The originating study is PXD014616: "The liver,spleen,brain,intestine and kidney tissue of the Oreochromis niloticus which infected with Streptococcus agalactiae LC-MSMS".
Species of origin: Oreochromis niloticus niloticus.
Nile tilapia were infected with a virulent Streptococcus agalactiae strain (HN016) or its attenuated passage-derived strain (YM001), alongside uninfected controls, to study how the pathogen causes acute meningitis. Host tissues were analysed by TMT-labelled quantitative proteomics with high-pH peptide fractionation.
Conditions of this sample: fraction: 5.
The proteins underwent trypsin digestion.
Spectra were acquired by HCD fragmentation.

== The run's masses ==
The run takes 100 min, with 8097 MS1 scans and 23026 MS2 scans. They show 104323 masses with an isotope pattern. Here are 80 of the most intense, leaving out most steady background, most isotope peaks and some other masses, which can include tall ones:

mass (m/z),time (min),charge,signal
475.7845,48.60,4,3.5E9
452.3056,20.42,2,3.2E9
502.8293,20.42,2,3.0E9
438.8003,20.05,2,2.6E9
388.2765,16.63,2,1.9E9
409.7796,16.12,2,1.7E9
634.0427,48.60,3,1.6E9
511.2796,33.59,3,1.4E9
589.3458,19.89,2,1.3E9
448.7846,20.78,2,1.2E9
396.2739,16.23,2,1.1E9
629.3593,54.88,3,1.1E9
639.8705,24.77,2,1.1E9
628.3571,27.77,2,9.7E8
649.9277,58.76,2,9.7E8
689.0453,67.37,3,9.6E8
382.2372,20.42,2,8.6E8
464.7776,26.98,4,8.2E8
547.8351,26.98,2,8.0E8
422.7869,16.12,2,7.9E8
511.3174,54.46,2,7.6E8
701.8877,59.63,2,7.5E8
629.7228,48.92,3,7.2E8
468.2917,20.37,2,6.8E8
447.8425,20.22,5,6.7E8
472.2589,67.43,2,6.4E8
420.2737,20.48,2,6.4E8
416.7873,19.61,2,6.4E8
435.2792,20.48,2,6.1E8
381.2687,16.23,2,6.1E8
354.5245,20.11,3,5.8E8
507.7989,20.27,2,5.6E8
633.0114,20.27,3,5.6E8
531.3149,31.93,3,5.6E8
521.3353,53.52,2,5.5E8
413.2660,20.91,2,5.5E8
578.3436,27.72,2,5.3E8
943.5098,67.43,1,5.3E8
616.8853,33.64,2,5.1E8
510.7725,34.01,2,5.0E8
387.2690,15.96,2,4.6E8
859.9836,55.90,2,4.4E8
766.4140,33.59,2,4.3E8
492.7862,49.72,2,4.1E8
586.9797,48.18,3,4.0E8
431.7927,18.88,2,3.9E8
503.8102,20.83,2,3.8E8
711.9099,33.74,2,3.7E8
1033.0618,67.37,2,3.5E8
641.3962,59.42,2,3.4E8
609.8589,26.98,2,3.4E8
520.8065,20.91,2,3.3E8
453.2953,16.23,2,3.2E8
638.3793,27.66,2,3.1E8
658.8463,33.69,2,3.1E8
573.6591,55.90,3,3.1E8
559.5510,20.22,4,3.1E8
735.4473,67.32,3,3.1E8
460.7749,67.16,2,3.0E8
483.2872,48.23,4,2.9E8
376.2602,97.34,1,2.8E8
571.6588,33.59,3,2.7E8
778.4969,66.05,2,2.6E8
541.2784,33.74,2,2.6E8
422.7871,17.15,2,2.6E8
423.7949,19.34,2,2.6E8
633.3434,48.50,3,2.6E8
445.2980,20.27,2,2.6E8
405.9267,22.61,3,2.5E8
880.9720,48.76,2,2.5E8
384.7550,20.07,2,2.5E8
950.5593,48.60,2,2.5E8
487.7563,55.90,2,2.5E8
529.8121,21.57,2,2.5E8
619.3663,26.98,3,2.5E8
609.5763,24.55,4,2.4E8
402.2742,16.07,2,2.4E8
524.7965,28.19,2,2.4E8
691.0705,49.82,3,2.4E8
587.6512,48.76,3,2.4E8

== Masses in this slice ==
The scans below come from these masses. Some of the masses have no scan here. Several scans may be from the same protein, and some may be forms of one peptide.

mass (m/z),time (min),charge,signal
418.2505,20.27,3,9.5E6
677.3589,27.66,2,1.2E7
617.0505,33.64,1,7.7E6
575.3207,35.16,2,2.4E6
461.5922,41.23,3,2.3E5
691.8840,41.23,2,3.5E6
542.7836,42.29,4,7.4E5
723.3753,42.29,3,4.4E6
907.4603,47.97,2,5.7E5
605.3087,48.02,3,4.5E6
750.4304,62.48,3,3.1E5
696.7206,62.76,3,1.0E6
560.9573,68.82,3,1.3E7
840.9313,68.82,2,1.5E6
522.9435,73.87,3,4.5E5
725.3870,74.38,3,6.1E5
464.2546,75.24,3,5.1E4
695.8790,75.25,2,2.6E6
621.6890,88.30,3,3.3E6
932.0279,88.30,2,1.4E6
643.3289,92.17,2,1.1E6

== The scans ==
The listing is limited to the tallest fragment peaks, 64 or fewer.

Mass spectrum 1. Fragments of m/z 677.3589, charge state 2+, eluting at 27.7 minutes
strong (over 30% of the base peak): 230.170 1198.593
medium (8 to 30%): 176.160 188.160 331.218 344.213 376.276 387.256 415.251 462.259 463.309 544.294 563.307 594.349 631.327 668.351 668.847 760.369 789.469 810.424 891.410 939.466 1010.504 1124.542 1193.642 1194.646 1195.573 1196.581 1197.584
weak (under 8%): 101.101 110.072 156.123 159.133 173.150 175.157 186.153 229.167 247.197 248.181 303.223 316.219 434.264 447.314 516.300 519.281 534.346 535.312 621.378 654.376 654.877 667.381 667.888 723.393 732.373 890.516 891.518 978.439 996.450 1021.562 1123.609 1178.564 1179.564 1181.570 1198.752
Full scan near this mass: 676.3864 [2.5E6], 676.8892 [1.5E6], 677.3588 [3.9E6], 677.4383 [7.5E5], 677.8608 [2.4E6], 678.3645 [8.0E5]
Assigned peaks:
tag ion: 230.170
a1: 316.219
b1: 344.213
y1: 376.276
a2: 387.256
b2: 415.251
y2: 463.309
a3: 516.300
b3: 544.294
y3: 594.349
b4: 631.327
precursor-H2O++: 668.351
precursor-NH3++: 668.847
y4: 723.393
a5: 732.373
b5: 760.369
y5: 810.424
b6: 891.410
y6: 939.466
b7: 978.439
y7: 1010.504
Sequence: [+229.1629]-NAESEMSK[+229.1629]
Confidence: firm
Source protein: Desmoplakin a (DSP, I3JTG4)
Looks chimeric with: [+229.1629]-TMTPASSAK[+229.1629]/2 at m/z 676.39, with y2 447.314, b2 462.259, y3 534.346, b3 563.307, y4 621.378, y6 789.469, y7 890.516, y8 1021.562

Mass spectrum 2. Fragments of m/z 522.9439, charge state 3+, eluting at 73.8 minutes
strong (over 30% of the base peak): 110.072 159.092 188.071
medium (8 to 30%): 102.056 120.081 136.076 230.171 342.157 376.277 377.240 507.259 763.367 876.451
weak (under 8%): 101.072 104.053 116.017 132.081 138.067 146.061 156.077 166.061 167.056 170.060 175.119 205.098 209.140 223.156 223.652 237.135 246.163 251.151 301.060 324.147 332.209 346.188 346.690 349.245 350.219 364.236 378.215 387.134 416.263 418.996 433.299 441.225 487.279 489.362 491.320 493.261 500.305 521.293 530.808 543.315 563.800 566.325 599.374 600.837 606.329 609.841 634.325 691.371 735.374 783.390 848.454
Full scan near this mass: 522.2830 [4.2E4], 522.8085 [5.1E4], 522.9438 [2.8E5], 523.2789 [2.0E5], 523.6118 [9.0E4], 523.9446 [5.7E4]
Assigned peaks:
imm(E): 102.056
imm(H): 110.072
imm(F): 120.081
imm(W): 159.092
y1: 205.098
int(VH-CO): 209.140
int(LH-CO): 223.156
tag ion: 230.171
int(VH): 237.135
int(LH): 251.151
y2-H2O: 324.147
y2: 342.157
y5++: 346.188
a1: 349.245
int(HLV): 350.219
int(LHL): 364.236
b1: 377.240
int(PC[+57.0215]E): 387.134
y3: 441.225
int(HLVH): 487.279
b6++: 507.259
b7++: 563.800
a3: 606.329
b3: 634.325
y5: 691.371
a4: 735.374
b4: 763.367
a5: 848.454
b5: 876.451
Sequence: [+229.1629]-FPC[+57.0215]ELHLVHW
Confidence: firm
Source protein: Carbonic anhydrase (cahz, A0A669DDJ1)

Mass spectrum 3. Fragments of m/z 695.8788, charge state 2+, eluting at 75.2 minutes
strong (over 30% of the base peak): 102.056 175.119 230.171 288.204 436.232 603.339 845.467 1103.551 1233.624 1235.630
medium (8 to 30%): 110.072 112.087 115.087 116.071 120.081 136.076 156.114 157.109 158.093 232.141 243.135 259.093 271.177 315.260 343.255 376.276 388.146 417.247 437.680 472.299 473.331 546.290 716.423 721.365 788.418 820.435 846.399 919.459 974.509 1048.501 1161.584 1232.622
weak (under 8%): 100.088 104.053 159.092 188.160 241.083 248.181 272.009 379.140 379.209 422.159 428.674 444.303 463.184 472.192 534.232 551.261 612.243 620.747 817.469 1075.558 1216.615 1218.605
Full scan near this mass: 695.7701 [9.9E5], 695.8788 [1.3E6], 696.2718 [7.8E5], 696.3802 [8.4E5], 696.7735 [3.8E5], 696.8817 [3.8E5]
Assigned peaks:
imm(E): 102.056
imm(M): 104.053
imm(R-NH3): 112.087
y1-H2O: 157.109
y1-NH3: 158.093
y1: 175.119
tag ion: 230.171
int(EE-H2O): 241.083
int(LE): 243.135
int(EE): 259.093
y2-NH3: 271.177
y2: 288.204
a1: 315.260
b1: 343.255
y3: 417.247
a2: 444.303
b2: 472.299
y4: 546.290
b3: 603.339
b4: 716.423
y6: 788.418
a5: 817.469
b5: 845.467
y7: 919.459
b6: 974.509
y8: 1048.501
a7: 1075.558
b7: 1103.551
Sequence: [+229.1629]-IEMLEEELR
Confidence: firm
Source protein: Desmoplakin a (DSP, I3JTG4)

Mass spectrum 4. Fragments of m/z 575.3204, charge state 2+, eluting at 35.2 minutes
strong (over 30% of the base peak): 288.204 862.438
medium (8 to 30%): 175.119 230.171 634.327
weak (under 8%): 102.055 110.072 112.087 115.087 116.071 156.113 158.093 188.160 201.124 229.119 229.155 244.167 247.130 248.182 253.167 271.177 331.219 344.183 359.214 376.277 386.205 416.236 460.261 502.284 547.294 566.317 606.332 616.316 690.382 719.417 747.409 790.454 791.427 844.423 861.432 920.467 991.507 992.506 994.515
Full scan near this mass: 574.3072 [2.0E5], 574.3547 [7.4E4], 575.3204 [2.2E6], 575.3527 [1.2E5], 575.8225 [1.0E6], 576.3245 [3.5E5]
Assigned peaks:
imm(E): 102.055
imm(R-NH3): 112.087
y1-NH3: 158.093
y1: 175.119
int(SL): 201.124
int(LD): 229.119
tag ion: 230.171
y2-NH3: 271.177
y2: 288.204
a1: 331.219
b1: 359.214
y3-NH3: 386.205
b2: 460.261
b3: 547.294
precursor-H2O++: 566.317
a4: 606.332
b4-H2O: 616.316
b4: 634.327
y6: 690.382
a5: 719.417
b5: 747.409
y7: 791.427
b6-H2O: 844.423
b6: 862.438
Sequence: [+229.1629]-ETSSLDLR
Confidence: firm
Source protein: Desmoplakin a (DSP, I3JTG4)

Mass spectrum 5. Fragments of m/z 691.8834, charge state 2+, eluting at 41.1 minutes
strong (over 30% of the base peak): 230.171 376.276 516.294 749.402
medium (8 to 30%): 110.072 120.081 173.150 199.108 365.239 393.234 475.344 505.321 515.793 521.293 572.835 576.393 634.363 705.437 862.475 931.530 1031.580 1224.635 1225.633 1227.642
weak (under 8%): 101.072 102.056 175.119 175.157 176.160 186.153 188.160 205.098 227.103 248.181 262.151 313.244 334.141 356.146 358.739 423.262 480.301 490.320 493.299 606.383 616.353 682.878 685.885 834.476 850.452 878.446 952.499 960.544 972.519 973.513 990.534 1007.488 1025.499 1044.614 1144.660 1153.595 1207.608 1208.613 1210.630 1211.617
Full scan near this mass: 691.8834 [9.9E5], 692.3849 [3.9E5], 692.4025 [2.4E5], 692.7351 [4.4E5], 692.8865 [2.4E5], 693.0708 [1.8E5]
Assigned peaks:
imm(Q): 101.072
imm(E): 102.056
tag ion: 230.171
a1: 365.239
y1: 376.276
b1: 393.234
a2: 493.299
y2: 505.321
b2: 521.293
a3: 606.383
y3-H2O: 616.353
y3: 634.363
precursor-H2O++: 682.878
b4: 749.402
a5: 850.452
y5: 862.475
b5: 878.446
y6-H2O: 972.519
y6-NH3: 973.513
y6: 990.534
b6: 1007.488
Sequence: [+229.1629]-YQLDEEK[+229.1629]
Confidence: firm
Source protein: Desmoplakin a (DSP, I3JTG4)

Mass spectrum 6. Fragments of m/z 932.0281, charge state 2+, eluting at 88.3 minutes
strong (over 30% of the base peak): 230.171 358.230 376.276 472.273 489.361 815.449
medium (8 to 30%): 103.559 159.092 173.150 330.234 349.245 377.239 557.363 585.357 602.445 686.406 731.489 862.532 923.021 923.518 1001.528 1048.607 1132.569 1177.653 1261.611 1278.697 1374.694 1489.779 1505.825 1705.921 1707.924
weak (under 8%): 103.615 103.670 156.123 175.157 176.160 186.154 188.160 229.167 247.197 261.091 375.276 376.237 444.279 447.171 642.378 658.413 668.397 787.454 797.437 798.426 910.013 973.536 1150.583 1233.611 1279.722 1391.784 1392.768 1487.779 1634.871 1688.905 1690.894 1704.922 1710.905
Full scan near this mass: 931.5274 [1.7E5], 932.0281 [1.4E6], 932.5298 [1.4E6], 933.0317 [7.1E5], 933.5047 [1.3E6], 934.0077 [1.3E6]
Assigned peaks:
imm(W): 159.092
tag ion: 230.171
int(ME): 261.091
a1: 330.234
b1: 358.230
y1: 376.276
a2: 444.279
int(EWM): 447.171
b2: 472.273
y2: 489.361
a3: 557.363
b3: 585.357
y3: 602.445
a4: 658.413
b4-H2O: 668.397
b4: 686.406
y4: 731.489
a5: 787.454
b5-H2O: 797.437
b5-NH3: 798.426
b5: 815.449
y5: 862.532
precursor-H2O++: 923.021
precursor-NH3++: 923.518
a6: 973.536
b6: 1001.528
y6: 1048.607
b7: 1132.569
y7: 1177.653
a8: 1233.611
b8: 1261.611
y8: 1278.697
b9: 1374.694
y9: 1391.784
b10: 1487.779
y10: 1505.825
Sequence: [+229.1629]-QNLTEWMEILK[+229.1629]
Confidence: firm
Source protein: Importin 7 (IPO7, A0A669DMS1)

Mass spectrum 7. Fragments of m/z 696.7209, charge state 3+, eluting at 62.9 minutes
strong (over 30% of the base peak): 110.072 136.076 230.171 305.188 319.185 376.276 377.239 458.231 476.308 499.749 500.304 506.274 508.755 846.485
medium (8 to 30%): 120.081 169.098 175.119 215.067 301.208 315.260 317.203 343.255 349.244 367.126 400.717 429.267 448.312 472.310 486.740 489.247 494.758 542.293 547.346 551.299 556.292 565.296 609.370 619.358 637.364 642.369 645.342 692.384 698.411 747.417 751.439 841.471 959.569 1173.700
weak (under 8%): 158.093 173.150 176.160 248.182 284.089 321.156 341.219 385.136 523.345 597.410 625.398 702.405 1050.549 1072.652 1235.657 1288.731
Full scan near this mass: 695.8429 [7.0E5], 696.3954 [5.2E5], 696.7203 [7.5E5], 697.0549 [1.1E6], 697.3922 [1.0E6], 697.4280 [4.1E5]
Assigned peaks:
imm(H): 110.072
imm(Y): 136.076
y1-NH3: 158.093
int(PA): 169.098
y1: 175.119
tag ion: 230.171
b1: 301.208
b4++: 319.185
y2-NH3: 321.156
int(IVQ): 341.219
b5++: 400.717
b2: 429.267
b6++: 458.231
a3: 472.310
y4-NH3: 489.247
b7-H2O++: 499.749
b3: 500.304
y4: 506.274
b7++: 508.755
b8-H2O++: 556.292
b8++: 565.296
a4: 609.370
y5: 619.358
b4: 637.364
y6: 747.417
y7: 846.485
y8: 959.569
y9: 1072.652
y10: 1173.700
y11: 1288.731
Sequence: [+229.1629]-AQAHYDTLIVQLPAYR
Confidence: firm
Source protein: Desmoplakin a (DSP, I3JTG4)

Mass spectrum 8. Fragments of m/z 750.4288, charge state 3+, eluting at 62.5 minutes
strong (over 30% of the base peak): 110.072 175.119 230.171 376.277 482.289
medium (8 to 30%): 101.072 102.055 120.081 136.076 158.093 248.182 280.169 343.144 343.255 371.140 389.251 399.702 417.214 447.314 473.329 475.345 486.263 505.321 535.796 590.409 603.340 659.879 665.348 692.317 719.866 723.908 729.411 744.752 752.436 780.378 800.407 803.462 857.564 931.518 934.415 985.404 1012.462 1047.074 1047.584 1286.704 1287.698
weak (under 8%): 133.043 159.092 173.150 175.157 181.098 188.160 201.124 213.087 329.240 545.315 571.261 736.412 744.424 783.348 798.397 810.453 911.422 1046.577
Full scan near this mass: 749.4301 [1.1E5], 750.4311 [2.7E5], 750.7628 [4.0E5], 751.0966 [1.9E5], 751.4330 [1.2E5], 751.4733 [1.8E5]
Assigned peaks:
imm(Q): 101.072
imm(E): 102.055
imm(F): 120.081
y1-NH3: 158.093
y1: 175.119
tag ion: 230.171
y3: 389.251
b4++: 482.289
b6++: 603.340
b7++: 659.879
b8++: 723.908
precursor-H2O+++: 744.424
precursor-NH3+++: 744.752
y7: 803.462
y8: 931.518
y11: 1286.704
y11 M+1: 1287.698
Sequence: [+229.1629]-FK[+229.1629]NDQNLQTALELTR
Confidence: fair
Source protein: Importin 7 (IPO7, A0A669DMS1), if the peptide is right

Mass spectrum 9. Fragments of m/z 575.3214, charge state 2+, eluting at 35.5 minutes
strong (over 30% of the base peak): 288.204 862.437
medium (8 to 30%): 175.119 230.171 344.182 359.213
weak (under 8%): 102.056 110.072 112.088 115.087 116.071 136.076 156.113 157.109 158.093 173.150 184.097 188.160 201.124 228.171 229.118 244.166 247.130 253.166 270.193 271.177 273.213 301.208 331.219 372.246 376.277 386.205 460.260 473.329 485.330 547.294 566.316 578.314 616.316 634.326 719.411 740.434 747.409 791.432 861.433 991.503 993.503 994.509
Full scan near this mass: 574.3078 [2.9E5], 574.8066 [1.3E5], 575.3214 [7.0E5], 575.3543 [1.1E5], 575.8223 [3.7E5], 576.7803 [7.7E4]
The same precursor as scan 4 and at about the same time. Shared peaks include scan 4's b2, b3, b4, b5, b6, y1, y2 and y7.
Assigned peaks:
imm(E): 102.056
imm(R-NH3): 112.088
y1-H2O: 157.109
y1-NH3: 158.093
y1: 175.119
int(SL): 201.124
int(LD): 229.118
tag ion: 230.171
y2-H2O: 270.193
y2-NH3: 271.177
y2: 288.204
a1: 331.219
b1: 359.213
y3-NH3: 386.205
b2: 460.260
b3: 547.294
precursor-H2O++: 566.316
b4-H2O: 616.316
b4: 634.326
a5: 719.411
b5: 747.409
y7: 791.432
b6: 862.437
Sequence: [+229.1629]-ETSSLDLR
Confidence: firm
Source protein: Desmoplakin a (DSP, I3JTG4)

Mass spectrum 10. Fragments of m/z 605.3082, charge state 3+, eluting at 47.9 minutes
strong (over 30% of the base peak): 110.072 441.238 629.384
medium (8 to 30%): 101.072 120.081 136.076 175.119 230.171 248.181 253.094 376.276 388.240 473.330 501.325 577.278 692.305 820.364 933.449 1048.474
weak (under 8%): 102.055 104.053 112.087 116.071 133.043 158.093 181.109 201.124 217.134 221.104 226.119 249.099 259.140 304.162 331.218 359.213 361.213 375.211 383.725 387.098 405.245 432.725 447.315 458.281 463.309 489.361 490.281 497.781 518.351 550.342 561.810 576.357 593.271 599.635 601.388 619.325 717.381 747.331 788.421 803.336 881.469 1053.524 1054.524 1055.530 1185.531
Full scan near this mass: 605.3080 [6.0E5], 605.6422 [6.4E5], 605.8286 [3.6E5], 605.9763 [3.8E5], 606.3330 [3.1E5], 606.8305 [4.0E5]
Assigned peaks:
imm(Q): 101.072
imm(E): 102.055
imm(H): 110.072
imm(R-NH3): 112.087
imm(C(cam)): 133.043
y1-NH3: 158.093
y1: 175.119
tag ion: 230.171
int(HD): 253.094
y2: 304.162
b1: 331.218
b5-NH3++: 375.211
b5++: 383.725
b2: 388.240
b6-NH3++: 432.725
b6++: 441.238
a3: 473.330
b7++: 497.781
b3: 501.325
b8++: 561.810
y4: 577.278
y9++: 593.271
precursor-NH3+++: 599.635
a4: 601.388
b9++: 619.325
b4: 629.384
y5: 692.305
y6-NH3: 803.336
y6: 820.364
b6: 881.469
y7: 933.449
y8: 1048.474
y9: 1185.531
Sequence: [+229.1629]-TGLQHDIQDC[+57.0215]LER
Confidence: firm
Source protein: Desmoplakin a (DSP, I3JTG4)

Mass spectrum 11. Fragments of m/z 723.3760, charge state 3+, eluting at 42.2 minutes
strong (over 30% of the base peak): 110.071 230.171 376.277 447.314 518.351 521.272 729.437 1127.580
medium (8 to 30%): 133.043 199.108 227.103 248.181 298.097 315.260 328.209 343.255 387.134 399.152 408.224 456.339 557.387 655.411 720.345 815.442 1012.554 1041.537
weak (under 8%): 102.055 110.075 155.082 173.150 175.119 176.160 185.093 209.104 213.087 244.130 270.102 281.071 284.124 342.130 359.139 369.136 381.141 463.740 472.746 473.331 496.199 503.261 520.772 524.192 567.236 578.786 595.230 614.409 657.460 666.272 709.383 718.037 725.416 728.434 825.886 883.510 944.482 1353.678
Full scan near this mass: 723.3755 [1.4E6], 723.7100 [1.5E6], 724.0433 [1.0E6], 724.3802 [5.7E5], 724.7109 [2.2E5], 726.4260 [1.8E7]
Assigned peaks:
imm(E): 102.055
imm(H): 110.071
imm(C(cam)): 133.043
int(PG): 155.082
int(DP-CO): 185.093
int(PE-CO): 199.108
int(HA): 209.104
int(DP): 213.087
int(PE): 227.103
tag ion: 230.171
int(C[+57.0215]H-CO): 270.102
int(PGE): 284.124
int(C[+57.0215]H): 298.097
a1: 315.260
y4++: 328.209
int(EDP): 342.130
b1: 343.255
int(C[+57.0215]HA): 369.136
y1: 376.277
int(PEC[+57.0215]): 387.134
int(DPGE): 399.152
y5++: 408.224
y2: 447.314
b2: 456.339
y6-H2O++: 463.740
y6++: 472.746
y3: 518.351
y7++: 521.272
int(PEC[+57.0215]H): 524.192
b3: 557.387
y8++: 578.786
int(PEC[+57.0215]HA): 595.230
b4: 614.409
y4: 655.411
int(PEC[+57.0215]HAA): 666.272
y11++: 720.345
b5: 729.437
y5: 815.442
b13++: 825.886
b7: 883.510
y6: 944.482
b8: 1012.554
y7: 1041.537
b9: 1127.580
b11: 1353.678
Sequence: [+229.1629]-ILTGDPGEDPEC[+57.0215]HAAK[+229.1629]
Confidence: firm
Source protein: Importin 7 (IPO7, A0A669DMS1)

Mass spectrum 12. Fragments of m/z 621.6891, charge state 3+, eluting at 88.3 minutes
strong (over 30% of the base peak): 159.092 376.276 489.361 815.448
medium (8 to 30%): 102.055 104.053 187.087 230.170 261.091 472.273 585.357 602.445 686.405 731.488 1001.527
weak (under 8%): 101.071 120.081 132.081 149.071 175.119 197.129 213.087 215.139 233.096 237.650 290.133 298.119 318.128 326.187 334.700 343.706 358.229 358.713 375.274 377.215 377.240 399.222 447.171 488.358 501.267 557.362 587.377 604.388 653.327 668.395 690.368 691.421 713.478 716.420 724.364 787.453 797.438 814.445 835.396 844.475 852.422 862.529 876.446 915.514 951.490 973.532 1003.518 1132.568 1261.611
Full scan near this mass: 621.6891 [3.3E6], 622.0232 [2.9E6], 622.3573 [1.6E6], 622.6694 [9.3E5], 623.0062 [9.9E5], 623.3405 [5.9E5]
The same neutral mass as scan 6, in a different charge state and at about the same time. The peaks in common include scan 6's b6, b7, b8, y1, y2, y3, y4 and y5.
Assigned peaks:
imm(Q): 101.071
imm(E): 102.055
imm(M): 104.053
imm(W): 159.092
int(LT-H2O): 197.129
int(LT): 215.139
tag ion: 230.170
int(ME-CO): 233.096
int(ME): 261.091
int(WM-CO): 290.133
int(WM): 318.128
b1: 358.229
y1: 376.276
int(EWM): 447.171
b2: 472.273
y2: 489.361
a3: 557.362
b3: 585.357
y3: 602.445
b4-H2O: 668.395
b4: 686.405
y4-H2O: 713.478
y4: 731.488
a5: 787.453
b5-H2O: 797.438
b5: 815.448
y5: 862.529
a6: 973.532
b6: 1001.527
b7: 1132.568
b8: 1261.611
Sequence: [+229.1629]-QNLTEWMEILK[+229.1629]
Confidence: firm
Source protein: Importin 7 (IPO7, A0A669DMS1)
Looks chimeric with: [+229.1629]-FPESWLWSDIK[+229.1629]/3 at m/z 622.68, with y3 604.388, b4 690.368, y4 691.421, b5 876.446

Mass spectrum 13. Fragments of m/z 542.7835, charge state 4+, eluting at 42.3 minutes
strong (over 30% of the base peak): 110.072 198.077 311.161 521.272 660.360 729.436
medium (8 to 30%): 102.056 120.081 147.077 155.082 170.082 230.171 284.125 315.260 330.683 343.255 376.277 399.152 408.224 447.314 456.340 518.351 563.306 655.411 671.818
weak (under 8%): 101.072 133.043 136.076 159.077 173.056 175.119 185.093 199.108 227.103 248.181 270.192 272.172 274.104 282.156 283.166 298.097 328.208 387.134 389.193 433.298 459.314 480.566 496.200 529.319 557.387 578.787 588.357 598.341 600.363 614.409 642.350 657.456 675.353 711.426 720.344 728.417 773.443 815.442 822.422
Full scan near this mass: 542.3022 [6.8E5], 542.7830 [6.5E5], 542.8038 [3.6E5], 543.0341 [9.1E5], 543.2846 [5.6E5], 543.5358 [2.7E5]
The same neutral mass as scan 11, in a different charge state and at about the same time. Recurring here: that scan's y3, y4, y4++, y5, y5++, y7++, y8++ and y11++.
Assigned peaks:
imm(E): 102.056
imm(H): 110.072
imm(C(cam)): 133.043
tag ion: 230.171
int(TGD): 274.104
int(PGE): 284.125
a1: 315.260
y4++: 328.208
b1: 343.255
y1: 376.277
int(PEC[+57.0215]): 387.134
int(DPGE): 399.152
y5++: 408.224
y2: 447.314
b2: 456.340
y11+++: 480.566
y3: 518.351
y7++: 521.272
b3: 557.387
y8++: 578.787
b4: 614.409
y4: 655.411
y10++: 671.818
b5-H2O: 711.426
y11++: 720.344
b5: 729.436
y5: 815.442
Sequence: [+229.1629]-ILTGDPGEDPEC[+57.0215]HAAK[+229.1629]
Confidence: firm
Source protein: Importin 7 (IPO7, A0A669DMS1)

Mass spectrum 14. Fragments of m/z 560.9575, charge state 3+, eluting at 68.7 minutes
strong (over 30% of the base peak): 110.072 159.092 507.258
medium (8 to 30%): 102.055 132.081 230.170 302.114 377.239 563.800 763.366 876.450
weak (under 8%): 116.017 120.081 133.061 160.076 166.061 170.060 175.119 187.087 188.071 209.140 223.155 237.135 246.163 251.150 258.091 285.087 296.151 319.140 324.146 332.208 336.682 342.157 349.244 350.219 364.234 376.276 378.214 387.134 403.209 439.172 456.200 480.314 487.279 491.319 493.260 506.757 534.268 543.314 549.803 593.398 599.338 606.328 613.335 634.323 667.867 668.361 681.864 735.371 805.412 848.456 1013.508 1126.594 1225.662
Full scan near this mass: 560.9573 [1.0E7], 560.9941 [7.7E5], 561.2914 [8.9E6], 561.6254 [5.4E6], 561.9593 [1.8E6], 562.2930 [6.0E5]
Against scan 2, this peptide measures about 114.04 Da heavier. Recurring here: that scan's b1, b3, b4, b5, b6++ and b7++. Shifted by that mass, divided by the ion's charge: scan 2's y1 to 319.140 (y2 here), y2 to 456.200 (y3 here), y5 to 805.412 (y6 here), y5++ to 403.209 (y6++ here).
Assigned peaks:
imm(E): 102.055
imm(H): 110.072
imm(F): 120.081
y1: 133.061
imm(W): 159.092
int(VH-CO): 209.140
int(LH-CO): 223.155
tag ion: 230.170
int(VH): 237.135
int(LH): 251.150
int(PC[+57.0215]): 258.091
int(HW-CO): 296.151
y2-NH3: 302.114
y2: 319.140
int(HW): 324.146
a1: 349.244
int(HLV): 350.219
int(LHL): 364.234
b1: 377.239
int(PC[+57.0215]E): 387.134
y6++: 403.209
y3-NH3: 439.172
y3: 456.200
int(HLVH): 487.279
b6++: 507.258
b7++: 563.800
a3: 606.328
b8++: 613.335
b3: 634.323
b9++: 681.864
a4: 735.371
b4: 763.366
y6: 805.412
a5: 848.456
b5: 876.450
b6: 1013.508
b7: 1126.594
b8: 1225.662
Sequence: [+229.1629]-FPC[+57.0215]ELHLVHWN
Confidence: firm
Source protein: Carbonic anhydrase (cahz, A0A669DDJ1)

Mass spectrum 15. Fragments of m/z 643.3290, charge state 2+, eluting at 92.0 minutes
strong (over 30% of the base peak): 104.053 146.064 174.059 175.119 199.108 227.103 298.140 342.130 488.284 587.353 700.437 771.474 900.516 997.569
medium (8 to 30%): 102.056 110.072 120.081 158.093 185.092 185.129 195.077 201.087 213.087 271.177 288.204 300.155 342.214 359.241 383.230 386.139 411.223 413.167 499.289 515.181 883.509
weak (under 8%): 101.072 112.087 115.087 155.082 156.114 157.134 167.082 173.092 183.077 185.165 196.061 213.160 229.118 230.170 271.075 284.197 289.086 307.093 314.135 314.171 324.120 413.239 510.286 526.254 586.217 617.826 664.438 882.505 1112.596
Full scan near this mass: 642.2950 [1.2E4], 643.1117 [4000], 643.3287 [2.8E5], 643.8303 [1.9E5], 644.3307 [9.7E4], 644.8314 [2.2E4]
Assigned peaks:
imm(E): 102.056
imm(M): 104.053
imm(R-NH3): 112.087
a1: 146.064
int(AL-CO): 157.134
y1-NH3: 158.093
int(EA-CO): 173.092
b1: 174.059
y1: 175.119
int(EA-H2O): 183.077
int(DP-CO): 185.092
int(AL): 185.129
int(LV-CO): 185.165
int(PE-CO): 199.108
int(EA): 201.087
int(DP): 213.087
int(LV): 213.160
int(PE): 227.103
int(VE): 229.118
b2-H2O: 271.075
y2-NH3: 271.177
int(ALV): 284.197
y2: 288.204
b2: 289.086
int(PEA): 298.140
int(VEA): 300.155
int(EAL): 314.171
int(DPE-H2O): 324.120
int(DPE): 342.130
y3-NH3: 342.214
y3: 359.241
b3: 386.139
int(PEAL): 411.223
int(DPEA): 413.167
int(EALV): 413.239
y4: 488.284
y9++: 499.289
b4: 515.181
b5: 586.217
y5: 587.353
y6: 700.437
y7: 771.474
y8-H2O: 882.505
y8: 900.516
y9: 997.569
y10: 1112.596
Sequence: [+42.0106]-MDPEALVEALR
Confidence: firm
Source protein: Importin 7 (IPO7, A0A669DMS1)

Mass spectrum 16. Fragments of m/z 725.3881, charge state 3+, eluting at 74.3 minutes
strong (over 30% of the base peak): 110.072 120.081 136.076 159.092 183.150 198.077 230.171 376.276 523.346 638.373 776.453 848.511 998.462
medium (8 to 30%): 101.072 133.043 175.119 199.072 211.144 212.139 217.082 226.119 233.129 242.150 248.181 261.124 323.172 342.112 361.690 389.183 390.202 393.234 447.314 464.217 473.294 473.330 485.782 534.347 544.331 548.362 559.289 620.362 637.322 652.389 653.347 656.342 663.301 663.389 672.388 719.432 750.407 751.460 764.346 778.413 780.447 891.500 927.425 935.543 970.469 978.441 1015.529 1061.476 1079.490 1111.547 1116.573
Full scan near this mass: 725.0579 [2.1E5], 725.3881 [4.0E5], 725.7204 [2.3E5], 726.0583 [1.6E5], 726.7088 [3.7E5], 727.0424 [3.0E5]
Assigned peaks:
imm(Q): 101.072
imm(F): 120.081
imm(C(cam)): 133.043
imm(Y): 136.076
tag ion: 230.171
int(GAL): 242.150
y1: 376.276
b1: 393.234
y2: 523.346
y3-H2O: 620.362
y3: 638.373
b3: 653.347
y4: 751.460
y5: 848.511
b6: 927.425
y6: 935.543
a7: 970.469
b7: 998.462
b8: 1111.547
Sequence: [+229.1629]-YPYC[+57.0215]GGALQSPIDFK[+229.1629]
Confidence: firm
Source protein: Carbonic anhydrase (CA12, I3KDY3)

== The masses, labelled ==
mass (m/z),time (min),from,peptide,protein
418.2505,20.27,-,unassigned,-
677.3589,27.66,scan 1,[+229.1629]-NAESEMSK[+229.1629],DSP
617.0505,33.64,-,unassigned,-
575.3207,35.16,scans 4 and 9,[+229.1629]-ETSSLDLR,DSP
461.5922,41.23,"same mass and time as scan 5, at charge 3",[+229.1629]-YQLDEEK[+229.1629],DSP
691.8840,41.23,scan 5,[+229.1629]-YQLDEEK[+229.1629],DSP
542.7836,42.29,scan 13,[+229.1629]-ILTGDPGEDPEC[+57.0215]HAAK[+229.1629],IPO7
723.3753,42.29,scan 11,[+229.1629]-ILTGDPGEDPEC[+57.0215]HAAK[+229.1629],IPO7
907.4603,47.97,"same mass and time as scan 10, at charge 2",[+229.1629]-TGLQHDIQDC[+57.0215]LER,DSP
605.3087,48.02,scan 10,[+229.1629]-TGLQHDIQDC[+57.0215]LER,DSP
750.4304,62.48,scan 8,[+229.1629]-FK[+229.1629]NDQNLQTALELTR (uncertain),"IPO7, if the peptide is right"
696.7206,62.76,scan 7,[+229.1629]-AQAHYDTLIVQLPAYR,DSP
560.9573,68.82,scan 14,[+229.1629]-FPC[+57.0215]ELHLVHWN,cahz
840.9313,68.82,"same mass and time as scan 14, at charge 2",[+229.1629]-FPC[+57.0215]ELHLVHWN,cahz
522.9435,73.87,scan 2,[+229.1629]-FPC[+57.0215]ELHLVHW,cahz
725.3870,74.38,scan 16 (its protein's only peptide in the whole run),[+229.1629]-YPYC[+57.0215]GGALQSPIDFK[+229.1629],CA12 (rests on one peptide)
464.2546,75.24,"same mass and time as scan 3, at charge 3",[+229.1629]-IEMLEEELR,DSP
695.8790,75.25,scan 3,[+229.1629]-IEMLEEELR,DSP
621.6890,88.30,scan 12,[+229.1629]-QNLTEWMEILK[+229.1629],IPO7
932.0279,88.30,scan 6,[+229.1629]-QNLTEWMEILK[+229.1629],IPO7
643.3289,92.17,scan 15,[+42.0106]-MDPEALVEALR,IPO7

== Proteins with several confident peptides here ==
- Scans 1, 3, 4, 5, 7, 9 and 10: 6 peptides of Desmoplakin a (DSP, I3JTG4). These scans cover residues 619-634, 803-810, 1042-1050, 1124-1130, 1195-1202 and 2371-2383 of its 2714 residues.
- Scans 2 and 14: 2 peptides of Carbonic anhydrase (cahz, A0A669DDJ1). These scans cover residues 137-147 of its 283 residues.
- Scans 6, 11, 12, 13 and 15: 3 peptides of Importin 7 (IPO7, A0A669DMS1). These scans cover residues 1-11, 223-233 and 725-740 of its 1067 residues. Scan 8 may belong here too.